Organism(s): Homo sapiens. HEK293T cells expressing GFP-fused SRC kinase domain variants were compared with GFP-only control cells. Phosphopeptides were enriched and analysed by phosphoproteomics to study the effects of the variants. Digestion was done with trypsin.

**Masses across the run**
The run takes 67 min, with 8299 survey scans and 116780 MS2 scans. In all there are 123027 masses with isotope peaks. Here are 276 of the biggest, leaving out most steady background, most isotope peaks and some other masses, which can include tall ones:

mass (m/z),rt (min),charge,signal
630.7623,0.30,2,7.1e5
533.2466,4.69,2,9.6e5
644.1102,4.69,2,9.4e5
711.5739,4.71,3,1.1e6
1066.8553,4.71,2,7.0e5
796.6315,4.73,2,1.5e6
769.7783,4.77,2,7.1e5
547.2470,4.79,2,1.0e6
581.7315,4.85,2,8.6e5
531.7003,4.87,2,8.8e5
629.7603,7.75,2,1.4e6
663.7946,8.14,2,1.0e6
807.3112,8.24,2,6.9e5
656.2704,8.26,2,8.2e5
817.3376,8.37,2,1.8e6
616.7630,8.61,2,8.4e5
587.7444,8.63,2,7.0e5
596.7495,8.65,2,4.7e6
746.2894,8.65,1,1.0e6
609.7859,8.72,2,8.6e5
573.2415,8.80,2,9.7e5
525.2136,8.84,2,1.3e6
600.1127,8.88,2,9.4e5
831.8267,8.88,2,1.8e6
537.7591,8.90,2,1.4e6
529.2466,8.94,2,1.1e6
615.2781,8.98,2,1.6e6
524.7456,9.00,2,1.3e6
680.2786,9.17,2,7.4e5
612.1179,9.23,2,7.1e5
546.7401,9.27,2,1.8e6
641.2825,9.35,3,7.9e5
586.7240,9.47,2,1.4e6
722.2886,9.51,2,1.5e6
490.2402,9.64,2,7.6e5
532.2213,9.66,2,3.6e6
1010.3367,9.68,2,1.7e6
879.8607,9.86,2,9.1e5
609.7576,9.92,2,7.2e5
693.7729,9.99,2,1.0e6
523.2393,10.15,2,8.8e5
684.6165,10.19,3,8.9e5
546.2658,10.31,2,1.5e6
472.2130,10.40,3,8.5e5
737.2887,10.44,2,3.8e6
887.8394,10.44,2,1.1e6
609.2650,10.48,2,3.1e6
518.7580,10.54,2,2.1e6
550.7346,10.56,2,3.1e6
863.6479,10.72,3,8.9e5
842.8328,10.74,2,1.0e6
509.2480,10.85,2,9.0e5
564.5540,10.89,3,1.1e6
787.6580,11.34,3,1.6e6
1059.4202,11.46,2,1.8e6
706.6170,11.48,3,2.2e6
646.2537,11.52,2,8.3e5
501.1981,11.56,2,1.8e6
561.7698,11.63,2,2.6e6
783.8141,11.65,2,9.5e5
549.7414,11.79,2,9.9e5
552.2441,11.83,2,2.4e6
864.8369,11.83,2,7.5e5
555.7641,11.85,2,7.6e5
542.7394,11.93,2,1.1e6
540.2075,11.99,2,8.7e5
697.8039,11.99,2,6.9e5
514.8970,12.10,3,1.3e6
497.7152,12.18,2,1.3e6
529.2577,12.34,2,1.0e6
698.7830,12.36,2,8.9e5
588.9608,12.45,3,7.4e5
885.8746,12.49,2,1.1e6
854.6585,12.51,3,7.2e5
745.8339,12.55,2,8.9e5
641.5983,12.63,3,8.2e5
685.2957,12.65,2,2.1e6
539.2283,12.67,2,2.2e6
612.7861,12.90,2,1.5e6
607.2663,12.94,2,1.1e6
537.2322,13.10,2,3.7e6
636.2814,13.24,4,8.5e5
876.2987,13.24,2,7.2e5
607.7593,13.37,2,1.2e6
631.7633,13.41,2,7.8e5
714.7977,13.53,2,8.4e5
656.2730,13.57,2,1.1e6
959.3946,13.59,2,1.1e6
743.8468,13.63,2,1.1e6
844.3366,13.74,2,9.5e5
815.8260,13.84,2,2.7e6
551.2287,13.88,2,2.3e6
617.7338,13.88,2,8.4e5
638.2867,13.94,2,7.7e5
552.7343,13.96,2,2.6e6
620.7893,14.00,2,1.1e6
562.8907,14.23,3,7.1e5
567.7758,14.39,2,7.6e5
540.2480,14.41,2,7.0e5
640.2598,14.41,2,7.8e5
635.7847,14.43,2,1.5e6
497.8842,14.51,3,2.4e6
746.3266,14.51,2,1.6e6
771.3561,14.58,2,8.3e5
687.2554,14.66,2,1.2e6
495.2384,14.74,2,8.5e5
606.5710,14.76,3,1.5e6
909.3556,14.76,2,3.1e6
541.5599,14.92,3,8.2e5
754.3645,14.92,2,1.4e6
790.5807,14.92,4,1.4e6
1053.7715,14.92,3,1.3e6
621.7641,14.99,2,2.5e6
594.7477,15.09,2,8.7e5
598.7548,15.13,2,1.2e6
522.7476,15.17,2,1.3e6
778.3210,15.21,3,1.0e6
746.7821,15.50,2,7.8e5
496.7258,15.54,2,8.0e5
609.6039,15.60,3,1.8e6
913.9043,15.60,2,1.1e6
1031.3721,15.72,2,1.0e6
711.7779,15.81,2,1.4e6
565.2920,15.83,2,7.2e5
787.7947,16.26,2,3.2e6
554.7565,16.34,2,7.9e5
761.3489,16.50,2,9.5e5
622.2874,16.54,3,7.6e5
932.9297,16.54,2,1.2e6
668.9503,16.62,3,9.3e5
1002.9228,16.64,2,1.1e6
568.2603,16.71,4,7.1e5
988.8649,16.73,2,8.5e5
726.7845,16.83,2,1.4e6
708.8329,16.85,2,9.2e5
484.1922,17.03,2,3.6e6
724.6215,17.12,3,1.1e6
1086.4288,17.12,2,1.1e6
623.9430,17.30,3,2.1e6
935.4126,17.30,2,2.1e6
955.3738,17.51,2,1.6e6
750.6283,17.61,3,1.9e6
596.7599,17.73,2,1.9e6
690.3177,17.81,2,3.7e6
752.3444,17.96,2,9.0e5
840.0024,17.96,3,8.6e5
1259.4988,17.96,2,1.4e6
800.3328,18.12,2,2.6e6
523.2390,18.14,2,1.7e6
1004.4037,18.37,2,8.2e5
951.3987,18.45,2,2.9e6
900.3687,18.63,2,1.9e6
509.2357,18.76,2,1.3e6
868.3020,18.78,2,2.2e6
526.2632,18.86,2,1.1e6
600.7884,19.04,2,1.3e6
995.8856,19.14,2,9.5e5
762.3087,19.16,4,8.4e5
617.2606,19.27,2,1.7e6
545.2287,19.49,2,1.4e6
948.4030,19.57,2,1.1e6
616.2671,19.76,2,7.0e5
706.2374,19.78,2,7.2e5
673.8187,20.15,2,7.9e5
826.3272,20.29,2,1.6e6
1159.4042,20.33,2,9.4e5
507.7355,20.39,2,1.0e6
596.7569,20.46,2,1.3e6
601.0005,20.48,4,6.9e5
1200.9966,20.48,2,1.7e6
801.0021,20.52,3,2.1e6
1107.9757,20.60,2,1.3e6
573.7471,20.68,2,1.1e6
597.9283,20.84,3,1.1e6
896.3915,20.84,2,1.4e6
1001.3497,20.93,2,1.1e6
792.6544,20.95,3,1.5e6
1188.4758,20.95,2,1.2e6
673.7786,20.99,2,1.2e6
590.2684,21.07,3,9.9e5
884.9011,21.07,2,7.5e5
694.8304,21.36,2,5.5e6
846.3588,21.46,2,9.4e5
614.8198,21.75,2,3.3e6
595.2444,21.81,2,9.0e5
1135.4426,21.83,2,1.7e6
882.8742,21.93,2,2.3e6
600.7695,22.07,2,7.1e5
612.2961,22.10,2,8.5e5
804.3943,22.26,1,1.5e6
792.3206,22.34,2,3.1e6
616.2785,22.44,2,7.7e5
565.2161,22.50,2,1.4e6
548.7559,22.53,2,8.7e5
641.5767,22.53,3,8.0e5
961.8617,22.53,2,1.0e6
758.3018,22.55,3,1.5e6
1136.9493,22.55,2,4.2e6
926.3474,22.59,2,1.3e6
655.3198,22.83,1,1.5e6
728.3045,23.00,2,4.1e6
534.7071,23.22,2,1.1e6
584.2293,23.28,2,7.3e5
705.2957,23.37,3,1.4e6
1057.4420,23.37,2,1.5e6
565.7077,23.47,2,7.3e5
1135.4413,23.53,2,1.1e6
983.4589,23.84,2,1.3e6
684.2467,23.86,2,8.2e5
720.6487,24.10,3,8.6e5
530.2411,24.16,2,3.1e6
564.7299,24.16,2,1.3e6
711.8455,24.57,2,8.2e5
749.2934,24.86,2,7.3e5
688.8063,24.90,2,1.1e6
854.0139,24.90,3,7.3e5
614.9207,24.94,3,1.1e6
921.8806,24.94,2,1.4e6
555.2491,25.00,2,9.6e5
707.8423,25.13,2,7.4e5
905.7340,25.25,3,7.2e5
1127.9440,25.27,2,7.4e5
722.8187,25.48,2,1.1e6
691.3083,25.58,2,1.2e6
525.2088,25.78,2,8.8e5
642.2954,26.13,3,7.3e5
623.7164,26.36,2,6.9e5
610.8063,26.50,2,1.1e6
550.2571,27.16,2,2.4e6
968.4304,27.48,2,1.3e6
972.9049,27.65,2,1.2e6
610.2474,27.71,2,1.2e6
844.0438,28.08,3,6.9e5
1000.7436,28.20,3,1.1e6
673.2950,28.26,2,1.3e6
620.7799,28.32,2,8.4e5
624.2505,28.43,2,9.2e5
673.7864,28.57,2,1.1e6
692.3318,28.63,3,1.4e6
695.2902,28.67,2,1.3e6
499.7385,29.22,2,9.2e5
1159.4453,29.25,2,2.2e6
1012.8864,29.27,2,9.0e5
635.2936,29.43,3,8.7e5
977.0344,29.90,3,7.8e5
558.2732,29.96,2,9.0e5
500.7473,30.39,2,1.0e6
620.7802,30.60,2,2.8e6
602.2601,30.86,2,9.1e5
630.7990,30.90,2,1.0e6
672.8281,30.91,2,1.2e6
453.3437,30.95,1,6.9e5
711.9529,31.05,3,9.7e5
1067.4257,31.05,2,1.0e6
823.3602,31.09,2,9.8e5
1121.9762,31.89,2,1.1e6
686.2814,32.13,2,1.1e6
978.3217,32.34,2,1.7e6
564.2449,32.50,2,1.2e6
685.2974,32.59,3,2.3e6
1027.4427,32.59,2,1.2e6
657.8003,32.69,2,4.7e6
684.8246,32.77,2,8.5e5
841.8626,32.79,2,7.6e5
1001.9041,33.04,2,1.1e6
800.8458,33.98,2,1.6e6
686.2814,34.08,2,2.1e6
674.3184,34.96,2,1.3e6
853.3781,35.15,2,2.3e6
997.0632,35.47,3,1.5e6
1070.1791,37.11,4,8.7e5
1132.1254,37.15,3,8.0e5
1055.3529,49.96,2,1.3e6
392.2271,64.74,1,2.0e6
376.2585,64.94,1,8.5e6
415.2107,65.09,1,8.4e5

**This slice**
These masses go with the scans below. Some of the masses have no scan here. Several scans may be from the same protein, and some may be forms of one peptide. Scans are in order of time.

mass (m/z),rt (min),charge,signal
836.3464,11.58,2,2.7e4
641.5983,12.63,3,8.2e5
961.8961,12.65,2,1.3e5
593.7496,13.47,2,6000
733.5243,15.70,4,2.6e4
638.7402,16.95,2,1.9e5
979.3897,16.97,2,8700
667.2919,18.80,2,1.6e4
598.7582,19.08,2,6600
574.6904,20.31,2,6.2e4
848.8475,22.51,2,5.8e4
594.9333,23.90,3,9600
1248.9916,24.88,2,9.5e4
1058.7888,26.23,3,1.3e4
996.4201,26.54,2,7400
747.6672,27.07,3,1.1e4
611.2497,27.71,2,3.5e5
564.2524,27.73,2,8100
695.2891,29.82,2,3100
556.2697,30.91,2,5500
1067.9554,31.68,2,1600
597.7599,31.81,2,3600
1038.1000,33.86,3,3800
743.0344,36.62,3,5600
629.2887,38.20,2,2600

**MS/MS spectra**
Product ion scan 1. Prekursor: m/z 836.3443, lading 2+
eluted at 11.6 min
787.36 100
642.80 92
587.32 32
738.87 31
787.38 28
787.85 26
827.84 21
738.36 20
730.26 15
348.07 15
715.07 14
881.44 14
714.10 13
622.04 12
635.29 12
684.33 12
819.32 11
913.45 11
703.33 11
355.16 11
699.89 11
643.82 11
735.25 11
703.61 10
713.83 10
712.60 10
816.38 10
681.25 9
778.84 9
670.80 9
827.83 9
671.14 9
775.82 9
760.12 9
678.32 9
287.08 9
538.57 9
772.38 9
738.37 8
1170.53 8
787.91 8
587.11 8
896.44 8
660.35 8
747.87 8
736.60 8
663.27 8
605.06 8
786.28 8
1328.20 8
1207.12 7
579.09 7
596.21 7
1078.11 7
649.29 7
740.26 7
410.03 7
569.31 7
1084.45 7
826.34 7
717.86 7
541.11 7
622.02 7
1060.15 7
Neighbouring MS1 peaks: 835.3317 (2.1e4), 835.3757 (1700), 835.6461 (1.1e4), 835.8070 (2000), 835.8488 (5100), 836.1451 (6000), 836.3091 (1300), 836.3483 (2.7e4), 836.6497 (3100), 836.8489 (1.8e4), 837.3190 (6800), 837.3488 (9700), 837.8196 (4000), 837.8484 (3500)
Potential peptides:
  Y(+79.97)AAPEQNNDPQQSK via the M+2 peak: favoured, 65%
From: WD repeat-containing protein 36 (WDR36, Q8NI36), if the peptide is right
Fragment ions: a2 (287.08), int PEQ (355.16), y5-H2O (569.31), y5 (587.32), y11++ (642.80), y12++ (678.32), y6-H2O (684.33), y13++ (713.83), b6 (740.26), y7 (816.38), p-H2O++ (826.34)

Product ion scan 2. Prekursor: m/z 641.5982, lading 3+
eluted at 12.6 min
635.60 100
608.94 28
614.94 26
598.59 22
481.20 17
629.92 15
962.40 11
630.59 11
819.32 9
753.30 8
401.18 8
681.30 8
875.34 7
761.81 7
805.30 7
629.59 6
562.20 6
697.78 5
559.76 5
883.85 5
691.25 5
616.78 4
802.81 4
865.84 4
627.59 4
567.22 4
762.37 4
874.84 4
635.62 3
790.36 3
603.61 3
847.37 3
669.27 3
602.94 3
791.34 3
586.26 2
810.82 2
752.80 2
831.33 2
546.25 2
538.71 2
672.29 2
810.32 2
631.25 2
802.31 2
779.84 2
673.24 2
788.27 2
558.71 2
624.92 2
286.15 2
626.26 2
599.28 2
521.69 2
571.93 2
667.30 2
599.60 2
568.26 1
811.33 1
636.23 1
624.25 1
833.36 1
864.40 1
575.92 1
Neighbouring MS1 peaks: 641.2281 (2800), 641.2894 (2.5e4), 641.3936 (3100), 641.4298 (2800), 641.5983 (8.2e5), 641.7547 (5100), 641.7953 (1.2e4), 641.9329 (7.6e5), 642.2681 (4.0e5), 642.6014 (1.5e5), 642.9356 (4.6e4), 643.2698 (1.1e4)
Potential peptides:
  ERDQGGFGDRNEY(+79.97)GSR: secure, 99%
From: Far upstream element-binding protein 2 (KHSRP, Q92945)
Fragment ions: b2 (286.15), b3 (401.18), y7++ (481.20), y8++ (538.71), y9-NH3++ (558.71), b10++ (559.76), y4 (562.20), y9++ (567.22), b5 (586.26), y15+++ (598.59), p-H3PO4+++ (608.94), b11++ (616.78), b6-NH3 (626.26), p-H2O+++ (635.60), y11++ (669.27), b12-H2O++ (672.29), y5-H2O (673.24), b12++ (681.30), y5 (691.25), y12++ (697.78), y13-H2O++ (752.80), y13-NH3++ (753.30), y13++ (761.81), y6-NH3 (788.27), b7 (790.36), b13++ (802.81), y6 (805.30), y14-H2O++ (810.32), y14-NH3++ (810.82), y14++ (819.32), b14++ (831.33), b8 (847.37), b15-H2O++ (865.84), b15++ (874.84), b15++ isotope (875.34), b9 (962.40)

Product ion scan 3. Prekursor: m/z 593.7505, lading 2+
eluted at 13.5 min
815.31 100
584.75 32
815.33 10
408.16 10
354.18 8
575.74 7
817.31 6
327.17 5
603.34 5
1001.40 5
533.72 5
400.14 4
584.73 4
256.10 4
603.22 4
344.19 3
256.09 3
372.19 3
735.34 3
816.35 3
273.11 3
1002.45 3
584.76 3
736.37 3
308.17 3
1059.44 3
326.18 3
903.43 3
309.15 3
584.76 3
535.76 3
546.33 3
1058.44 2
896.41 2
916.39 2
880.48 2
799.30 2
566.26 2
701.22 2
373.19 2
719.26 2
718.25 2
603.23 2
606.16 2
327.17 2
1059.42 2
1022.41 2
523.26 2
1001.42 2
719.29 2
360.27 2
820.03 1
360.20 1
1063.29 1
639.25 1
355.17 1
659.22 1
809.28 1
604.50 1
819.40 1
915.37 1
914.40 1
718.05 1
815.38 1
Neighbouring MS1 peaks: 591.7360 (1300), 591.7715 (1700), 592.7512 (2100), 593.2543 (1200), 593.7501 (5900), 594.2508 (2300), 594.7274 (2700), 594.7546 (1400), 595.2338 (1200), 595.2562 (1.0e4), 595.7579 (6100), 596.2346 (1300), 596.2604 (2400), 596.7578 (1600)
Potential peptides:
  QGSVPDY(+79.97)GQR: secure, 99%
From: ATP-dependent DNA helicase Q4 (RECQL4, O94761)
Fragment ions: b3-NH3 (256.09), a4 (344.19), b4-H2O (354.18), y3 (360.20), b4 (372.19), y6++ (408.16), b6-H2O (566.26), p-H2O++ (584.75), y4 (603.23), y5-NH3 (701.22), y5 (718.25), b7-H2O (809.28), y6 (815.31), y8 (1001.40), y9 (1058.44), y9 isotope (1059.44)

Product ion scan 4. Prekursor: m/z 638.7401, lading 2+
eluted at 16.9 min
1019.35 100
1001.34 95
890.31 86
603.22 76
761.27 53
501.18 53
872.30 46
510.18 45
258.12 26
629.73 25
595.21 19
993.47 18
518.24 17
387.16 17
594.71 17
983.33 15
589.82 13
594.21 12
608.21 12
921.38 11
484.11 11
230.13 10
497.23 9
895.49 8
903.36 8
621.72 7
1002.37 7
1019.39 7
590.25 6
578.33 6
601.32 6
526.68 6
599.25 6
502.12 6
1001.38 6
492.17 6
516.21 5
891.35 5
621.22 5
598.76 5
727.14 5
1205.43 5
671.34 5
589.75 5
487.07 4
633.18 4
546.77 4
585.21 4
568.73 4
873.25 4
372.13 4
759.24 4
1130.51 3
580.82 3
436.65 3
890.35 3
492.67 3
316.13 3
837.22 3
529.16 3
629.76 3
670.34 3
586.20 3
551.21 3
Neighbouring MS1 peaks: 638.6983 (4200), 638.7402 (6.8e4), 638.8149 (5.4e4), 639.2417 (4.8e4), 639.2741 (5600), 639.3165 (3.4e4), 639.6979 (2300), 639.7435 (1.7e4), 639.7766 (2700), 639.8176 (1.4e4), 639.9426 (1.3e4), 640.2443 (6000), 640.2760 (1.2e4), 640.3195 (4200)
Potential peptides:
  AWEEY(+79.97)Y(+79.97)KK: secure, 99%
From: Far upstream element-binding protein 2 (KHSRP, Q92945) (or a close relative)
Fragment ions: a2 (230.13), b2 (258.12), int WE (316.13), int Y(+79.97)K (372.13), b3 (387.16), y5-H2O++ (436.65), int Y(+79.97)Y(+79.97) (487.07), y6-H2O++ (501.18), y6++ (510.18), b4 (516.21), y3 (518.24), p-H3PO4++ (589.75), p-H3PO4++ isotope (590.25), y7-H2O++ (594.21), y7-NH3++ (594.71), y7-NH3++ isotope (595.21), y7++ (603.22), p-H2O++ (629.73), b5 (759.24), y4 (761.27), y5-H2O (872.30), y5 (890.31), y6-H2O (1001.34), y6 (1019.35), y7 (1205.43)

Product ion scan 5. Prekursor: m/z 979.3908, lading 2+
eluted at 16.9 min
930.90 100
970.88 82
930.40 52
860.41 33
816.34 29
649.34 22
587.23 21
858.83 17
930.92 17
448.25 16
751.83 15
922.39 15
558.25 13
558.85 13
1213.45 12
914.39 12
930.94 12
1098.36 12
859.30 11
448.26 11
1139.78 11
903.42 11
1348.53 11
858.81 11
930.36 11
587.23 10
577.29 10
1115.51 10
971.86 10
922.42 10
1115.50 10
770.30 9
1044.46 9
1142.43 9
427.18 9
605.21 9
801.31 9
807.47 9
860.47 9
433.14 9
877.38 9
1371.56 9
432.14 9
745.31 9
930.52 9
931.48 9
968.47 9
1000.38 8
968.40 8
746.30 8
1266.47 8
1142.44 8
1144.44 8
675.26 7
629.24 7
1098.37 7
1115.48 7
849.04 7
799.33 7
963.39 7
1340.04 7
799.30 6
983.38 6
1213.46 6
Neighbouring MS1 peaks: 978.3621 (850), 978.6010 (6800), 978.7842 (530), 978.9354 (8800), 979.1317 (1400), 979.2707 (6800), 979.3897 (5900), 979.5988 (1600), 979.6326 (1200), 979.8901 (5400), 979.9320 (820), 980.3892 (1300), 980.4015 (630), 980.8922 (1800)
Potential peptides:
  LEDNDSAAS(+79.97)DPDAETTAR: probable, 90%
From: Centrosomal protein of 41 kDa (CEP41, Q9BYV8)
Fragment ions: y4 (448.25), y11-H3PO4++ (558.25), y5 (577.29), b5 (587.23), b7 (745.31), y15-H3PO4++ (751.83), b8-NH3 (799.30), b8 (816.34), y8 (860.41), p-H3PO4++ (930.40), p-H3PO4++ isotope (930.90), p-NH3++ (970.88), b10-H3PO4 (1000.38), y10-H3PO4 (1044.46), b10 (1098.36), y11-H3PO4 (1115.50), y10 (1142.43), y11 (1213.46), y13 (1371.56)

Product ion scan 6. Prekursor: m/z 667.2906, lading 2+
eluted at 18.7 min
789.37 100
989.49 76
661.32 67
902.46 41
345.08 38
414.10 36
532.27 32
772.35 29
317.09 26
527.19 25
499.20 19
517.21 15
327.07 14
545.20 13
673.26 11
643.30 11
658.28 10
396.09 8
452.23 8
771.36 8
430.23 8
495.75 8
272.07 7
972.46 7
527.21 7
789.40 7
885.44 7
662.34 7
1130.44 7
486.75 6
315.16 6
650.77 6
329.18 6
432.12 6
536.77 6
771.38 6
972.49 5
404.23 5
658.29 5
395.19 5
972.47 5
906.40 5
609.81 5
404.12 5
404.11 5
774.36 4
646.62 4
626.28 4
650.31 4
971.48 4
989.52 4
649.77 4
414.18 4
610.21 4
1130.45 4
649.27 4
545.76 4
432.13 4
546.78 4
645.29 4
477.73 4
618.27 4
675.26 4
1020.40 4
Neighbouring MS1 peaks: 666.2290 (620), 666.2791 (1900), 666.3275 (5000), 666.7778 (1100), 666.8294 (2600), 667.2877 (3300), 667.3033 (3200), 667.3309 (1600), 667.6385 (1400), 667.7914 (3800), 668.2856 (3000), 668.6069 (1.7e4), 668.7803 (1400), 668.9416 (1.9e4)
Potential peptides:
  Y(+79.97)TSLQEEAQGK: secure, 99%
From: Kinesin-like protein KIF3A (KIF3A, Q9Y496)
Fragment ions: y3-NH3 (315.16), a2 (317.09), b2-H2O (327.07), b2 (345.08), y7++ (395.19), a3 (404.12), b3-H2O (414.10), int TSLQ (430.23), b3 (432.12), b4-H2O (527.19), y5 (532.27), y10-H2O++ (536.77), b4 (545.20), y10++ (545.76), y6-H2O (643.30), p-H2O++ (658.28), y6 (661.32), b5 (673.26), y7-H2O (771.36), y7-NH3 (772.35), y7 (789.37), y8-NH3 (885.44), y8 (902.46), y9-H2O (971.48), y9-NH3 (972.46), y9 (989.49), b9 (1130.44)

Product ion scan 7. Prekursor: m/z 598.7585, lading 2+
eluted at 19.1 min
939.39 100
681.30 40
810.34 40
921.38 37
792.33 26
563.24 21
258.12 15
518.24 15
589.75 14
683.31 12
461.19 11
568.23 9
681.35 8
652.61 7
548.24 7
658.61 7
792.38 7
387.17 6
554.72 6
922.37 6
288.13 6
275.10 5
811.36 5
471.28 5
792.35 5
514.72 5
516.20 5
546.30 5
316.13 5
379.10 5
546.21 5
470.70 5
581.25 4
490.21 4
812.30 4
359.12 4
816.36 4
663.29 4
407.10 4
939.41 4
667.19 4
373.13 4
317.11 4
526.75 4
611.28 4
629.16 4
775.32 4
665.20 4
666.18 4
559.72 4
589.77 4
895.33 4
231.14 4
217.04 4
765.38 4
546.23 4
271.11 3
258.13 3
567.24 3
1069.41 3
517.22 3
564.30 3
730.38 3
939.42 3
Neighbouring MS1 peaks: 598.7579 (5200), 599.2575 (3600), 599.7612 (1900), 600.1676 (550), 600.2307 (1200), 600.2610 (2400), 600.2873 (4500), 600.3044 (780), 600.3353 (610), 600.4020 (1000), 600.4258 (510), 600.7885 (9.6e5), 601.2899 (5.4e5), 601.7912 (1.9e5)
Against scan 4, the neutral mass is about 79.96 Da lighter. Shared peaks include scan 4's b2, b4 and y3. Moved by the same mass, divided by the ion's charge: scan 4's y4 to 681.30, y5 to 810.34, y6 to 939.39, y7++ to 563.24.
Potential peptides:
  AWEEYY(+79.97)KK: secure, 98%
From: Far upstream element-binding protein 2 (KHSRP, Q92945) (or a close relative)
Fragment ions: b2 (258.12), y6-H2O++ (461.19), b4 (516.20), y3 (518.24), y7-NH3++ (554.72), y7++ (563.24), p-H2O++ (589.75), y4-H2O (663.29), y4 (681.30), y5-H2O (792.33), y5 (810.34), y6-H2O (921.38), y6-NH3 (922.37), y6 (939.39)

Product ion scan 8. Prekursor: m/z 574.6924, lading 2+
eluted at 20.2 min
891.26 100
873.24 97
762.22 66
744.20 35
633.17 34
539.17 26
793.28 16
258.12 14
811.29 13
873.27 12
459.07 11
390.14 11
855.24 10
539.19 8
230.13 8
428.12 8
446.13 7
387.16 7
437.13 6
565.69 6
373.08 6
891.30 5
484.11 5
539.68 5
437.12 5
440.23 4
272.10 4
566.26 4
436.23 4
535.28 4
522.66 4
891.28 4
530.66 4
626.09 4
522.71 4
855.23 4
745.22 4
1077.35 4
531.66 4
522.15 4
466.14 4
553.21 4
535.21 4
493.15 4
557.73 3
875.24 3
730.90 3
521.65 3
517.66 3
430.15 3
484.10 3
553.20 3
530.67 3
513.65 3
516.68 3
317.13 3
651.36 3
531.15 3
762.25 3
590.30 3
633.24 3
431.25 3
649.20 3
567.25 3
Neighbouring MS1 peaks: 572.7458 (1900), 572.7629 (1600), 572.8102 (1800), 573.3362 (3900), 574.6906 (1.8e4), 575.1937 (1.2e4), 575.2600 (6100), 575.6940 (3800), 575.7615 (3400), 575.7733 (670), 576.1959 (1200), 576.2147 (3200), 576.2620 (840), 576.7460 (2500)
Against scan 7, this peptide measures about 48.13 Da lighter. Recurring here: scan 7's b2. Shifted by that mass, divided by the ion's charge: scan 7's y4 to 633.17 (y3 here), y5 to 762.22 (y4 here), y6 to 891.26 (y5 here), y7++ to 539.17 (y6++ here).
Potential peptides:
  AWEEY(+79.97)Y(+79.97)K: secure, 99%
From: Far upstream element-binding protein 2 (KHSRP, Q92945) (or a close relative)
Fragment ions: a2 (230.13), b2 (258.12), int EY(+79.97) (373.08), b3 (387.16), y2 (390.14), y5-H2O++ (437.13), y5++ (446.13), y6-NH3++ (530.66), y6++ (539.17), p-H2O++ (565.69), y3 (633.17), y4-H2O (744.20), y4 (762.22), y5-H2O (873.24), y5 (891.26), y6 (1077.35)

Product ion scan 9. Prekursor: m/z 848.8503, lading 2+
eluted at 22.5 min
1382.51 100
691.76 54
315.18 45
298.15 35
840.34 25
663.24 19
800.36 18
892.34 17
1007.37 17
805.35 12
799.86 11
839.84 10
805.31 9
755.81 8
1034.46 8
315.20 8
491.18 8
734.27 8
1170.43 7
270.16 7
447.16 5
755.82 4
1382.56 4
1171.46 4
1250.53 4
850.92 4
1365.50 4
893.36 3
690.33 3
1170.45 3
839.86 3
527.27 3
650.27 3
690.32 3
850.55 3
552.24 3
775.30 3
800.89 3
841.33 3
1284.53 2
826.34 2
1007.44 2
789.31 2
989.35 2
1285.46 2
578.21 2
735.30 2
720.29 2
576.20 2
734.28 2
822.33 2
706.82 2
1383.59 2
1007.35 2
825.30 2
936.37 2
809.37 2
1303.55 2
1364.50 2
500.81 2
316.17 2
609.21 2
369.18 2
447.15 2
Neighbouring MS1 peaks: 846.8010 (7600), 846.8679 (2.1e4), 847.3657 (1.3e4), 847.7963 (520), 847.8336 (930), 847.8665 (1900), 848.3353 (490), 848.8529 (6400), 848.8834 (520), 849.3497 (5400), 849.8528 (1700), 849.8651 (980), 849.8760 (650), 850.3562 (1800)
Potential peptides:
  WKPDYDSAASEY(+79.97)GK: secure, 99%
From: Gamma-soluble NSF attachment protein (NAPG, Q99747)
Fragment ions: b2-NH3 (298.15), b2 (315.18), y3 (447.16), int PDYD (491.18), b4 (527.27), b10-H2O++ (552.24), y4 (576.20), int PDYDS (578.21), y5 (663.24), b5 (690.33), y12++ (691.76), y6 (734.27), y13++ (755.81), p-H3PO4++ (799.86), p-H3PO4++ isotope (800.36), y7 (805.31), b6 (805.35), p-H2O++ (839.84), p-NH3++ (840.34), y8 (892.34), y9-H2O (989.35), y9 (1007.37), b9 (1034.46), y10 (1170.43), b11 (1250.53), y11 (1285.46), y12-H2O (1364.50), y12-NH3 (1365.50), y12 (1382.51)

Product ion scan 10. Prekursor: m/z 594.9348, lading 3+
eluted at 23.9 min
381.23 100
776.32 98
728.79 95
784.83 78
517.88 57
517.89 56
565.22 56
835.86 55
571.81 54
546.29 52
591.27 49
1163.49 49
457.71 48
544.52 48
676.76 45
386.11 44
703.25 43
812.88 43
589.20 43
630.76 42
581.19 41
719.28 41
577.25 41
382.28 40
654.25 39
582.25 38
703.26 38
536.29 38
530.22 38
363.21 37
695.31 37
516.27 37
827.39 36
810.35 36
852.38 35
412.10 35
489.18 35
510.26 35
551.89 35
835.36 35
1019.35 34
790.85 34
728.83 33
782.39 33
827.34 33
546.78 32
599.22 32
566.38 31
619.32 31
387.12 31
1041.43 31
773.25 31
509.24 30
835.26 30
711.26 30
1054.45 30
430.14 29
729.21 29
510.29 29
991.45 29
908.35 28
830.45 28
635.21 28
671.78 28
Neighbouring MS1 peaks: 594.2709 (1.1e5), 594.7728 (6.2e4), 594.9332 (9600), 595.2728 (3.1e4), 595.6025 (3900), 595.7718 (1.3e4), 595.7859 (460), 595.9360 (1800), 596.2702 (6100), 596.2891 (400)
Potential peptides:
  LTLNC(+57.02)QNSY(+79.97)VEPHK: probable, 85%
From: Maspardin (SPG21, Q9NZD8)
Fragment ions: y3-H2O (363.21), y3 (381.23), int SY(+79.97)V (430.14), y4 (510.26), y9-H2O++ (582.25), y11-H2O++ (719.28), y12-NH3++ (776.32), y12++ (784.83), b7-NH3 (827.39), y13++ (835.36), y13++ isotope (835.86), y6 (852.38), y9-H2O (1163.49)

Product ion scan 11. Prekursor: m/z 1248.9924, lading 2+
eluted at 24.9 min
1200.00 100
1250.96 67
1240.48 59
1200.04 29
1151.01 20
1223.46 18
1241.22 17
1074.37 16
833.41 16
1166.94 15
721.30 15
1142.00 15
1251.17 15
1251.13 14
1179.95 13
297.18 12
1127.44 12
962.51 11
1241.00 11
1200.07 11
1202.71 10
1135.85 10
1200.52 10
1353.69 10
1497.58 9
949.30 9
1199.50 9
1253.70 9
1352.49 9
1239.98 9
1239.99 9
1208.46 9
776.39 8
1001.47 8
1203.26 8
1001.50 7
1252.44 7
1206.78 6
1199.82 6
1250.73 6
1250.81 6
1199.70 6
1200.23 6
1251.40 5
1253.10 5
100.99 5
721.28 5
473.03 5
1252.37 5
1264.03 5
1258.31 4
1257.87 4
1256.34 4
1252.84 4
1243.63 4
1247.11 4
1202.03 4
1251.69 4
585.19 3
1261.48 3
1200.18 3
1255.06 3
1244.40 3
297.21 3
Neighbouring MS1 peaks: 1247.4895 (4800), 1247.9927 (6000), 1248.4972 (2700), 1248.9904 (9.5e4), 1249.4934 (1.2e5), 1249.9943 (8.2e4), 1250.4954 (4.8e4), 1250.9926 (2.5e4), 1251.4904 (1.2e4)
Potential peptides: none found

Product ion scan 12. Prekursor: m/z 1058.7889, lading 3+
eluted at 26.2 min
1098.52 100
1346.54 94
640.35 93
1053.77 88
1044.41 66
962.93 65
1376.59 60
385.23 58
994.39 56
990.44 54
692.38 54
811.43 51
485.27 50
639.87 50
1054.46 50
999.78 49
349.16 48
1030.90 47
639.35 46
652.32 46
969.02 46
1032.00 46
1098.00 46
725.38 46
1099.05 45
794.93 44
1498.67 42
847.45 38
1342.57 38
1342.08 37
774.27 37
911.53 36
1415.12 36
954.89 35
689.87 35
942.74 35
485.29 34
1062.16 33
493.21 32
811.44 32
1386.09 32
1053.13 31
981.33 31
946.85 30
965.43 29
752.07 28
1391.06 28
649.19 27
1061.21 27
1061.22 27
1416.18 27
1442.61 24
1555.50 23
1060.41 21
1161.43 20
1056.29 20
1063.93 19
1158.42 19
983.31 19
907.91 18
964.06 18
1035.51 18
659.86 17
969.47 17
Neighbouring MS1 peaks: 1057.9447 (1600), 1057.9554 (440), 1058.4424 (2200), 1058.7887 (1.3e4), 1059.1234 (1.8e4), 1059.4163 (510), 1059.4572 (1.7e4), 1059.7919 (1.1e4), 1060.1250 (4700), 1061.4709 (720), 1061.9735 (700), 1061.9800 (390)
Potential peptides:
  KSPATPQAKPDGVTATAADEEEDEY(+79.97)SGGLC(+57.02): probable, 85%
From: Gamma-soluble NSF attachment protein (NAPG, Q99747)
Fragment ions: y3 (349.16), b5 (485.27), y5 (493.21), b13++ (639.35), b14++ (689.87), b7-H2O (692.38), b15++ (725.38), b17++ (811.43), p-NH3+++ (1053.13), b26-NH3++ (1376.59), b29++ (1498.67)

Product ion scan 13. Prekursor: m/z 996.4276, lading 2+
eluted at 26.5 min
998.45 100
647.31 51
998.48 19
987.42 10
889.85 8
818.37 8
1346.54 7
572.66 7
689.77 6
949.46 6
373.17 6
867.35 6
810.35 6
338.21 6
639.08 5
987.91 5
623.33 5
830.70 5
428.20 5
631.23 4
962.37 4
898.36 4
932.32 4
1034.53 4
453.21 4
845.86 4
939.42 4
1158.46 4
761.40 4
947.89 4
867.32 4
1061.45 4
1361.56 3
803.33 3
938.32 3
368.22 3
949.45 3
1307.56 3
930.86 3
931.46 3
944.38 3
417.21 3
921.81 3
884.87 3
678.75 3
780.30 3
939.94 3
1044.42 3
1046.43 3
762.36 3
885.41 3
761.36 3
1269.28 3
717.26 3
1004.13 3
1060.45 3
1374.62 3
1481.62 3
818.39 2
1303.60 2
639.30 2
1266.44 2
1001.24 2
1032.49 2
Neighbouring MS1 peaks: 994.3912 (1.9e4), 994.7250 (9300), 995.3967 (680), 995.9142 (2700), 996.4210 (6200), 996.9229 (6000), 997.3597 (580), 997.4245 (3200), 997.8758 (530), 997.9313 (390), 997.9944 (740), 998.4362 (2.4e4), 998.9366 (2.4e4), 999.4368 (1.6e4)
Potential peptides:
  VDSAATS(+79.97)GYEIGNPPDYR: outside chance, 35%
  VDSAAT(+79.97)SGYEIGNPPDYR: outside chance, 30%
  VDSAATSGY(+79.97)EIGNPPDYR: outside chance, 25%
These differ only in where the modification sits.
From: Low molecular weight phosphotyrosine protein phosphatase (ACP1, P24666)
Fragment ions under the best match: b4 (373.17), y3 (453.21), y5 (647.31), y6 (761.36), y14++ (810.35), y7 (818.37), y15++ (845.86), y8 (931.46), p-H2O++ (987.42), p-NH3++ (987.91)

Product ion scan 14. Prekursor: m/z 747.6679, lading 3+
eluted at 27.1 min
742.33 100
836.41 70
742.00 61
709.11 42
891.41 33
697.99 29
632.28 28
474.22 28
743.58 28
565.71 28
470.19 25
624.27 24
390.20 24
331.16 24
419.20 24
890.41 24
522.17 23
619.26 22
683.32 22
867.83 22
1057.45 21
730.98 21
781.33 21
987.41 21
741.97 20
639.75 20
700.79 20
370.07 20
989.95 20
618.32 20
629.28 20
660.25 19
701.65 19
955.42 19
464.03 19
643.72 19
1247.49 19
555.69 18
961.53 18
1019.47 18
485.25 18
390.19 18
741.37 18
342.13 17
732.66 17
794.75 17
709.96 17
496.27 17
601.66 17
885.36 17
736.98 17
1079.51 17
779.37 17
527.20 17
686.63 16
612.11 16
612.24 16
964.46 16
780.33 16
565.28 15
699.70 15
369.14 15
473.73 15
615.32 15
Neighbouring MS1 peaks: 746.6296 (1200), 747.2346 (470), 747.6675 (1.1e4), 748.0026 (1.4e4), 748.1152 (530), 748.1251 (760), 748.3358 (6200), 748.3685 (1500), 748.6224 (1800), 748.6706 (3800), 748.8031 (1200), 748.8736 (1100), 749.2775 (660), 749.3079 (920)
Potential peptides:
  KIEY(+79.97)YLEEEQGPADHPSR: uncertain, 55%
  KIEYY(+79.97)LEEEQGPADHPSR: outside chance, 35%
These differ only in where the modification sits.
From: Centrosomal protein of 41 kDa (CEP41, Q9BYV8)
Fragment ions under the best match: y7++ (390.19), y9-H2O++ (473.73), y9-NH3++ (474.22), y4 (496.27), p-NH3+++ (742.00), p-NH3+++ isotope (742.33), y7 (779.37), b12++ (780.33), y8 (836.41), b6 (890.41), y9 (964.46)

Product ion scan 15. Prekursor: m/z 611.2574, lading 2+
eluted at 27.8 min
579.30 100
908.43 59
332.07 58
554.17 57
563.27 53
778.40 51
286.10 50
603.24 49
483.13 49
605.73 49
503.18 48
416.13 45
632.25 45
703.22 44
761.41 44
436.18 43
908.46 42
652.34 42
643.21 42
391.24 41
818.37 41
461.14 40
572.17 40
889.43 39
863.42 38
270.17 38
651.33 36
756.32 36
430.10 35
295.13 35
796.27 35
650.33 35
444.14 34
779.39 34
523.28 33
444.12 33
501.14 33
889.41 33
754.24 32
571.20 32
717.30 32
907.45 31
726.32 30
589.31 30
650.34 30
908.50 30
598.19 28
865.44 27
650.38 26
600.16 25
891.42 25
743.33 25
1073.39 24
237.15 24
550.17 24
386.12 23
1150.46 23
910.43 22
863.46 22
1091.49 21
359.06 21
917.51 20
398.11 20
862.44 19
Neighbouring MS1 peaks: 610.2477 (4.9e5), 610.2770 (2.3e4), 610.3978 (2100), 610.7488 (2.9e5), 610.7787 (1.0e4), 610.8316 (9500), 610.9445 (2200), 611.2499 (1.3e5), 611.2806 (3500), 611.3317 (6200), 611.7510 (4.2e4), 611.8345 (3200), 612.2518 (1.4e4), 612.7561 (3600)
Potential peptides:
  AY(+79.97)EQAGMMLK: secure, 99%
From: Gamma-soluble NSF attachment protein (NAPG, Q99747)
Fragment ions: y3 (391.24), b3 (444.12), b4-H2O (554.17), b4 (572.17), y5 (579.30), b5 (643.21), y6 (650.33), y7 (778.40), y8-H2O (889.43), y8 (907.45), y9 (1150.46)

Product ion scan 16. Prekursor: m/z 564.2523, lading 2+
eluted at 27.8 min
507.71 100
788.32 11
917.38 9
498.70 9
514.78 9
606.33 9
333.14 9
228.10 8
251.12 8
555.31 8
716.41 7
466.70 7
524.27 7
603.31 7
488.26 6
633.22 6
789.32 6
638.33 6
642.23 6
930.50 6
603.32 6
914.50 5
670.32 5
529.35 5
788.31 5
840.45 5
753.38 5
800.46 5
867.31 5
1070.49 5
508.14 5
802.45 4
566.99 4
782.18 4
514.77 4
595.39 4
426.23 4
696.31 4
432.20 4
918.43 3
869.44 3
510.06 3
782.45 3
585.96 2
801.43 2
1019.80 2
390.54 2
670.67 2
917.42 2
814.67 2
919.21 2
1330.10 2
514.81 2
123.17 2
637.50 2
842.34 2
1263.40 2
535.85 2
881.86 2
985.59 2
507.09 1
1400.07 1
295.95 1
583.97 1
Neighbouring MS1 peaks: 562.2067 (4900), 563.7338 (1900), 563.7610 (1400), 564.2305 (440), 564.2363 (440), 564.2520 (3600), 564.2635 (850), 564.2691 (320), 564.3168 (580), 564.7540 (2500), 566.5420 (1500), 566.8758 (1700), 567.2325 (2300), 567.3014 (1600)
Potential peptides:
  LPEY(+79.97)IC(+57.02)PR: probable, 90%
From: E3 ubiquitin-protein ligase RNF115 (RNF115, Q9Y4L5)
Fragment ions: y3 (432.20), y7-H2O++ (498.70), y7++ (507.71), b5 (696.31), y5 (788.31), y6 (917.38)

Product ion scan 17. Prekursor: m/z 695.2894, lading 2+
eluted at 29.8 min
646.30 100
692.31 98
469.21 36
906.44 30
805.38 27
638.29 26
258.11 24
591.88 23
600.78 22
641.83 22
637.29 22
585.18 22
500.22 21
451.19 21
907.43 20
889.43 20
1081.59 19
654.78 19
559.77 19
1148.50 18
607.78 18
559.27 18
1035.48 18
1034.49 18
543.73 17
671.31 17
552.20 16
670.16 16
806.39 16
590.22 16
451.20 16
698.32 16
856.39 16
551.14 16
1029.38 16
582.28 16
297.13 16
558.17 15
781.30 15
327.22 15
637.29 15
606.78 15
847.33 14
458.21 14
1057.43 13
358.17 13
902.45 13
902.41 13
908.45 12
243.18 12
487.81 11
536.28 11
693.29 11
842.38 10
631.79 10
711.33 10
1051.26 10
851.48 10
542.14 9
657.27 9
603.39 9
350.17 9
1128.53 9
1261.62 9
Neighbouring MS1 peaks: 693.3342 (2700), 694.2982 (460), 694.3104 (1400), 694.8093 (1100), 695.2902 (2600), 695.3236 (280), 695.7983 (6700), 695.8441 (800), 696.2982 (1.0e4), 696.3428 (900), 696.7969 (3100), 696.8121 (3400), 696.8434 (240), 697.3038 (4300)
Potential peptides:
  S(+79.97)STQTLEDSWR: uncertain, 45%
  SST(+79.97)QTLEDSWR: outside chance, 25%
  SS(+79.97)TQTLEDSWR: outside chance, 25%
These differ only in where the modification sits.
From: Isoform 2 of Protein KIBRA (WWC1, Q8IX03-2) (or a close relative)
Fragment ions under the best match: b3-H3PO4 (258.11), y9-H2O++ (559.27), y9-NH3++ (559.77), b5 (585.18), p-H3PO4++ (646.30), y5 (692.31), y6 (805.38), y7 (906.44), b9 (1029.38), y8 (1034.49)

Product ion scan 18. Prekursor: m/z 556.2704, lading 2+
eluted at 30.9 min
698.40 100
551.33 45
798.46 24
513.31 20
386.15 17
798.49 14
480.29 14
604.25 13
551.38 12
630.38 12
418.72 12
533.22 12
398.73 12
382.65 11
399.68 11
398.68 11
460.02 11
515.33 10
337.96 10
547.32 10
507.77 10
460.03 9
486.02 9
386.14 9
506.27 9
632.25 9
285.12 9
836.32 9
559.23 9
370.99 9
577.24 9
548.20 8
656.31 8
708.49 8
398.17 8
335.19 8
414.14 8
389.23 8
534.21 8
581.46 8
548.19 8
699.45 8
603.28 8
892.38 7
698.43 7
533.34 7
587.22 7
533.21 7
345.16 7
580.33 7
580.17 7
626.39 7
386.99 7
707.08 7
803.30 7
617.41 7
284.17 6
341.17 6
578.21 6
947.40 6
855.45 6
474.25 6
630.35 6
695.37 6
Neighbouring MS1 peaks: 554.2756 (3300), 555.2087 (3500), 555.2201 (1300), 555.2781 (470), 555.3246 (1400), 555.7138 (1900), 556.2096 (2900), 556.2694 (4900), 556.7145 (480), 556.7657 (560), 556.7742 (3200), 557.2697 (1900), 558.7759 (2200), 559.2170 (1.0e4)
Potential peptides:
  Y(+79.97)GLFAPVHK: secure, 99%
From: CAP-Gly domain-containing linker protein 1 (CLIP1, P30622)
Fragment ions: y2 (284.17), a3 (386.15), b3 (414.14), y4 (480.29), y5 (551.33), a5 (604.25), b5 (632.25), y6 (698.40), b8-H2O (947.40)

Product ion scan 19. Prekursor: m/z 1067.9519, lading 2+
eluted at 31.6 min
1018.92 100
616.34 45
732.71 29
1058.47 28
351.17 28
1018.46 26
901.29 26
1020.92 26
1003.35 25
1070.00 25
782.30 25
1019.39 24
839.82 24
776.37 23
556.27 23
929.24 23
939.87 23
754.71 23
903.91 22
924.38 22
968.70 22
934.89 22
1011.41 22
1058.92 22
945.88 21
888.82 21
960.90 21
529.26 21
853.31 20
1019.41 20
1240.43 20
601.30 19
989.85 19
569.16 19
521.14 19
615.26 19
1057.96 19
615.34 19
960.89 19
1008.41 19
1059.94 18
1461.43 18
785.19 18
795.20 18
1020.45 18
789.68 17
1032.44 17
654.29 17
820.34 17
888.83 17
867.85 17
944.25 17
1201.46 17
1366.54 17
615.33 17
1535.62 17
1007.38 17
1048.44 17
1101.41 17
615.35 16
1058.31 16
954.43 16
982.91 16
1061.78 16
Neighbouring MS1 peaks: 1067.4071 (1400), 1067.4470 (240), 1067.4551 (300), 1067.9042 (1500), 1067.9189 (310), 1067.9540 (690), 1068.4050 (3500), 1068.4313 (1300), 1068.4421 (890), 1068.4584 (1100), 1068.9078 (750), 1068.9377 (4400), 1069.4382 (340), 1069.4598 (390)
Potential peptides:
  LGASEAAAFDSDES(+79.97)EAVGATR via the M+1 peak: outside chance, 30%
  LGASEAAAFDSDESEAVGAT(+79.97)R via the M+1 peak: outside chance, 15%
  LGASEAAAFDS(+79.97)DESEAVGATR via the M+1 peak: outside chance, 5%
These differ only in where the modification sits.
From: Isoform 2 of Protein KIBRA (WWC1, Q8IX03-2) (or a close relative), if the peptide is right
Fragment ions under the best match: b6 (529.26), p-H3PO4++ (1018.46), b11 (1020.45), p-H2O++ (1058.47), p-NH3++ (1058.92), y11 (1201.46)

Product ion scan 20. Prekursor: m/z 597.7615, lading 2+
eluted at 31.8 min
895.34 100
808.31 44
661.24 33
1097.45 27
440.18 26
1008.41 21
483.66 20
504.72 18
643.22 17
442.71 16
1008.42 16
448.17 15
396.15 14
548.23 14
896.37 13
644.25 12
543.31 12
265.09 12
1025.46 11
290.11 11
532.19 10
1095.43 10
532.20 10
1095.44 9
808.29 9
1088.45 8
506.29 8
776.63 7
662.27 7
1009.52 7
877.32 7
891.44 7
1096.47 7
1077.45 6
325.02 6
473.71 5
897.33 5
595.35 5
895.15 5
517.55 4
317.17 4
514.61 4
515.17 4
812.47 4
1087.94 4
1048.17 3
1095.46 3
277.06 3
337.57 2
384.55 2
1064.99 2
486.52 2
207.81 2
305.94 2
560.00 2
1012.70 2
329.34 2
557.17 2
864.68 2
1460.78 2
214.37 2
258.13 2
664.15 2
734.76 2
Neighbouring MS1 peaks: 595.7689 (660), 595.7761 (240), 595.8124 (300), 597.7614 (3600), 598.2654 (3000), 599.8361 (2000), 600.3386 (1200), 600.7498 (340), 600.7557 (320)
Potential peptides:
  VSISFENY(+79.97)R: secure, 99%
From: Serine/threonine-protein kinase RIO3 (RIOK3, O14730)
Fragment ions: y6++ (448.17), y7++ (504.72), y3-NH3 (515.17), y3 (532.19), y8++ (548.23), y4-H2O (643.22), y4 (661.24), y5 (808.31), y6-H2O (877.32), y6 (895.34), y7 (1008.42), y8-H2O (1077.45), y8 (1095.46)

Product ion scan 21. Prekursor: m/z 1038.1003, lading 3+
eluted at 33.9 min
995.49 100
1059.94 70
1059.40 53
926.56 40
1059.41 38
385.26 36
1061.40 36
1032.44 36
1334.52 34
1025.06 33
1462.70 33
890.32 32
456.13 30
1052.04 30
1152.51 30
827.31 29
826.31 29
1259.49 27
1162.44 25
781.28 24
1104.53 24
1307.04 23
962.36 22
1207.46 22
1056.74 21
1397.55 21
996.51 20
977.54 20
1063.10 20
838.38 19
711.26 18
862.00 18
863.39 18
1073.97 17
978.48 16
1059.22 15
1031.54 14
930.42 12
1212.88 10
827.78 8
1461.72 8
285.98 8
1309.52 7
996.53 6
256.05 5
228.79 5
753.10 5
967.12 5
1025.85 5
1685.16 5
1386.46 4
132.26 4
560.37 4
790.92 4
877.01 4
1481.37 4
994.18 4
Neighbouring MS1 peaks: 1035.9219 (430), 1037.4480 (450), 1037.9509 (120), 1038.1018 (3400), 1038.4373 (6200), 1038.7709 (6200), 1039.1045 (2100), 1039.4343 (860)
Potential peptides:
  QAQVATGGGPGAPPGSQPDY(+79.97)SAAWAEY(+79.97)YR: outside chance, 35%
  QAQVATGGGPGAPPGSQPDY(+79.97)SAAWAEYY(+79.97)R: outside chance, 25%
These differ only in where the modification sits.
From: Far upstream element-binding protein 2 (KHSRP, Q92945), if the peptide is right
Fragment ions under the best match: y10-H2O++ (711.26), y5 (781.28), y12++ (826.31), y13++ (890.32), y15++ (962.36), b12-NH3 (978.48), b12 (995.49), p-NH3+++ (1032.44), y17++ (1059.41), y25-H2O++ (1334.52), b17 (1461.72)

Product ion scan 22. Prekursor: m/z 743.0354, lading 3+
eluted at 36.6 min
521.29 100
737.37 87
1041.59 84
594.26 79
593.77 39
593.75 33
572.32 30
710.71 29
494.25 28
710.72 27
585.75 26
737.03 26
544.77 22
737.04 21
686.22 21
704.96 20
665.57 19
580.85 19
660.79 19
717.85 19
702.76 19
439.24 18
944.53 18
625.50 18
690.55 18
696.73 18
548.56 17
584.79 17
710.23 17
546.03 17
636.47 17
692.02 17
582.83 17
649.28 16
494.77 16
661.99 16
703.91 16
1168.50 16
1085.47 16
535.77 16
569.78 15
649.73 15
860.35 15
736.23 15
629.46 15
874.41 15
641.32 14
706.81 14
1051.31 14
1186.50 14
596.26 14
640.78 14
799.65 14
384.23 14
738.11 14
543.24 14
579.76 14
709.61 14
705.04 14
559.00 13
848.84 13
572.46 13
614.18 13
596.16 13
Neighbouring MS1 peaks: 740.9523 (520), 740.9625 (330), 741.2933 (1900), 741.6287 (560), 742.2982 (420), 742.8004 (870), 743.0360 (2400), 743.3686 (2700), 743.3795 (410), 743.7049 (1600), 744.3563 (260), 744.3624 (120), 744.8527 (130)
Potential peptides:
  KPSAPS(+79.97)PPDQTPEEDLVIVK: probable, 85%
From: Zinc finger protein with KRAB and SCAN domains 8 (ZKSCAN8, Q15776)
Fragment ions: b4 (384.23), b10-H3PO4++ (494.25), y9++ (521.29), b10++ (543.24), b11-H3PO4++ (544.77), b11++ (593.75), b13++ (706.81), p-H2O+++ (737.03), p-NH3+++ (737.37), y8 (944.53), y9 (1041.59), b10 (1085.47), b11-H2O (1168.50), b11 (1186.50)

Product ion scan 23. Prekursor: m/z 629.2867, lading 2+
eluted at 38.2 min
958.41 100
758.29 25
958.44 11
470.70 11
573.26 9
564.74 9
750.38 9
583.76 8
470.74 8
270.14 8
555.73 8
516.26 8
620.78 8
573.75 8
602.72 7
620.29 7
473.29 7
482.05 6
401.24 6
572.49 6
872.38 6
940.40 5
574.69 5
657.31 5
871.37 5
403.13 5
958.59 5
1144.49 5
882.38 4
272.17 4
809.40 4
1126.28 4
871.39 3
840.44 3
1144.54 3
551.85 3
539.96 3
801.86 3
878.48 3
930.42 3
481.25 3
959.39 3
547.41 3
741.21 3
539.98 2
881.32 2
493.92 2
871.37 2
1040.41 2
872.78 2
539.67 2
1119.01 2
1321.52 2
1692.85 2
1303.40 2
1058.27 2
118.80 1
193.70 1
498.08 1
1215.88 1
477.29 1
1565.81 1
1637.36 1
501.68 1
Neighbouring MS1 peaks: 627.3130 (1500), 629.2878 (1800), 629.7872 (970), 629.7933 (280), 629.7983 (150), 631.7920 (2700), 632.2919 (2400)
Potential peptides:
  IWSLY(+79.97)DAGPR: secure, 99%
From: Maspardin (SPG21, Q9NZD8)
Fragment ions: y2 (272.17), y8-H2O++ (470.70), p-H2O++ (620.29), p-NH3++ (620.78), y6 (758.29), y7 (871.37), y8-H2O (940.40), y8 (958.41), y9 (1144.49)

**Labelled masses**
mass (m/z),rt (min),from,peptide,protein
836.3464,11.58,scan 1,Y(+79.97)AAPEQNNDPQQSK via the M+2 peak (uncertain),"WDR36, if the peptide is right"
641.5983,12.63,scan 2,ERDQGGFGDRNEY(+79.97)GSR,KHSRP
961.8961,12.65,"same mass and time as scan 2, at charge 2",ERDQGGFGDRNEY(+79.97)GSR,KHSRP
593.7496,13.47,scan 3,QGSVPDY(+79.97)GQR,RECQL4
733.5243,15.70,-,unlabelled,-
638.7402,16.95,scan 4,AWEEY(+79.97)Y(+79.97)KK,KHSRP (or a close relative)
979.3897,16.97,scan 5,LEDNDSAAS(+79.97)DPDAETTAR,CEP41
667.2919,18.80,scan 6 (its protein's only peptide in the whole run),Y(+79.97)TSLQEEAQGK,KIF3A (rests on one peptide)
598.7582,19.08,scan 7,AWEEYY(+79.97)KK,KHSRP (or a close relative)
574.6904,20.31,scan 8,AWEEY(+79.97)Y(+79.97)K,KHSRP (or a close relative)
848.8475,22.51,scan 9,WKPDYDSAASEY(+79.97)GK,NAPG
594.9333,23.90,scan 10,LTLNC(+57.02)QNSY(+79.97)VEPHK,SPG21
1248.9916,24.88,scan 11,unlabelled,-
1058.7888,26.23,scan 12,KSPATPQAKPDGVTATAADEEEDEY(+79.97)SGGLC(+57.02),NAPG
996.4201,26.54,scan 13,VDSAATS(+79.97)GYEIGNPPDYR (site uncertain),ACP1
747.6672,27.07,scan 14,KIEY(+79.97)YLEEEQGPADHPSR (site uncertain),CEP41
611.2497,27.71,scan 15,AY(+79.97)EQAGMMLK,NAPG
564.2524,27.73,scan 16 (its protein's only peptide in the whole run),LPEY(+79.97)IC(+57.02)PR,RNF115 (rests on one peptide)
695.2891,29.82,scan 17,S(+79.97)STQTLEDSWR (site uncertain),WWC1 (or a close relative)
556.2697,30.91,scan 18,Y(+79.97)GLFAPVHK,CLIP1
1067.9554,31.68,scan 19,LGASEAAAFDSDES(+79.97)EAVGATR via the M+1 peak (only a guess),"WWC1 (or a close relative), if the peptide is right"
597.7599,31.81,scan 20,VSISFENY(+79.97)R,RIOK3
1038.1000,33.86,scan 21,QAQVATGGGPGAPPGSQPDY(+79.97)SAAWAEY(+79.97)YR (only a guess),"KHSRP, if the peptide is right"
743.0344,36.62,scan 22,KPSAPS(+79.97)PPDQTPEEDLVIVK,ZKSCAN8
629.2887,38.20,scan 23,IWSLY(+79.97)DAGPR,SPG21

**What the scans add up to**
- Scans 2, 4, 7 and 8: 3 peptides of Far upstream element-binding protein 2 (KHSRP, Q92945). These scans cover residues 305-320 and 621-628 of its 711 residues. 2 of the peptides could also come from a close relative. Scan 21 may belong here too.
- Scans 5 and 14: 2 peptides of Centrosomal protein of 41 kDa (CEP41, Q9BYV8). These scans cover residues 91-108 and 309-326 of its 373 residues.
- Scans 9, 12 and 15: 3 peptides of Gamma-soluble NSF attachment protein (NAPG, Q99747). These scans cover residues 27-40, 77-86 and 283-312 of its 312 residues.
- Scans 10 and 23: 2 peptides of Maspardin (SPG21, Q9NZD8). These scans cover residues 31-40 and 200-213 of its 308 residues.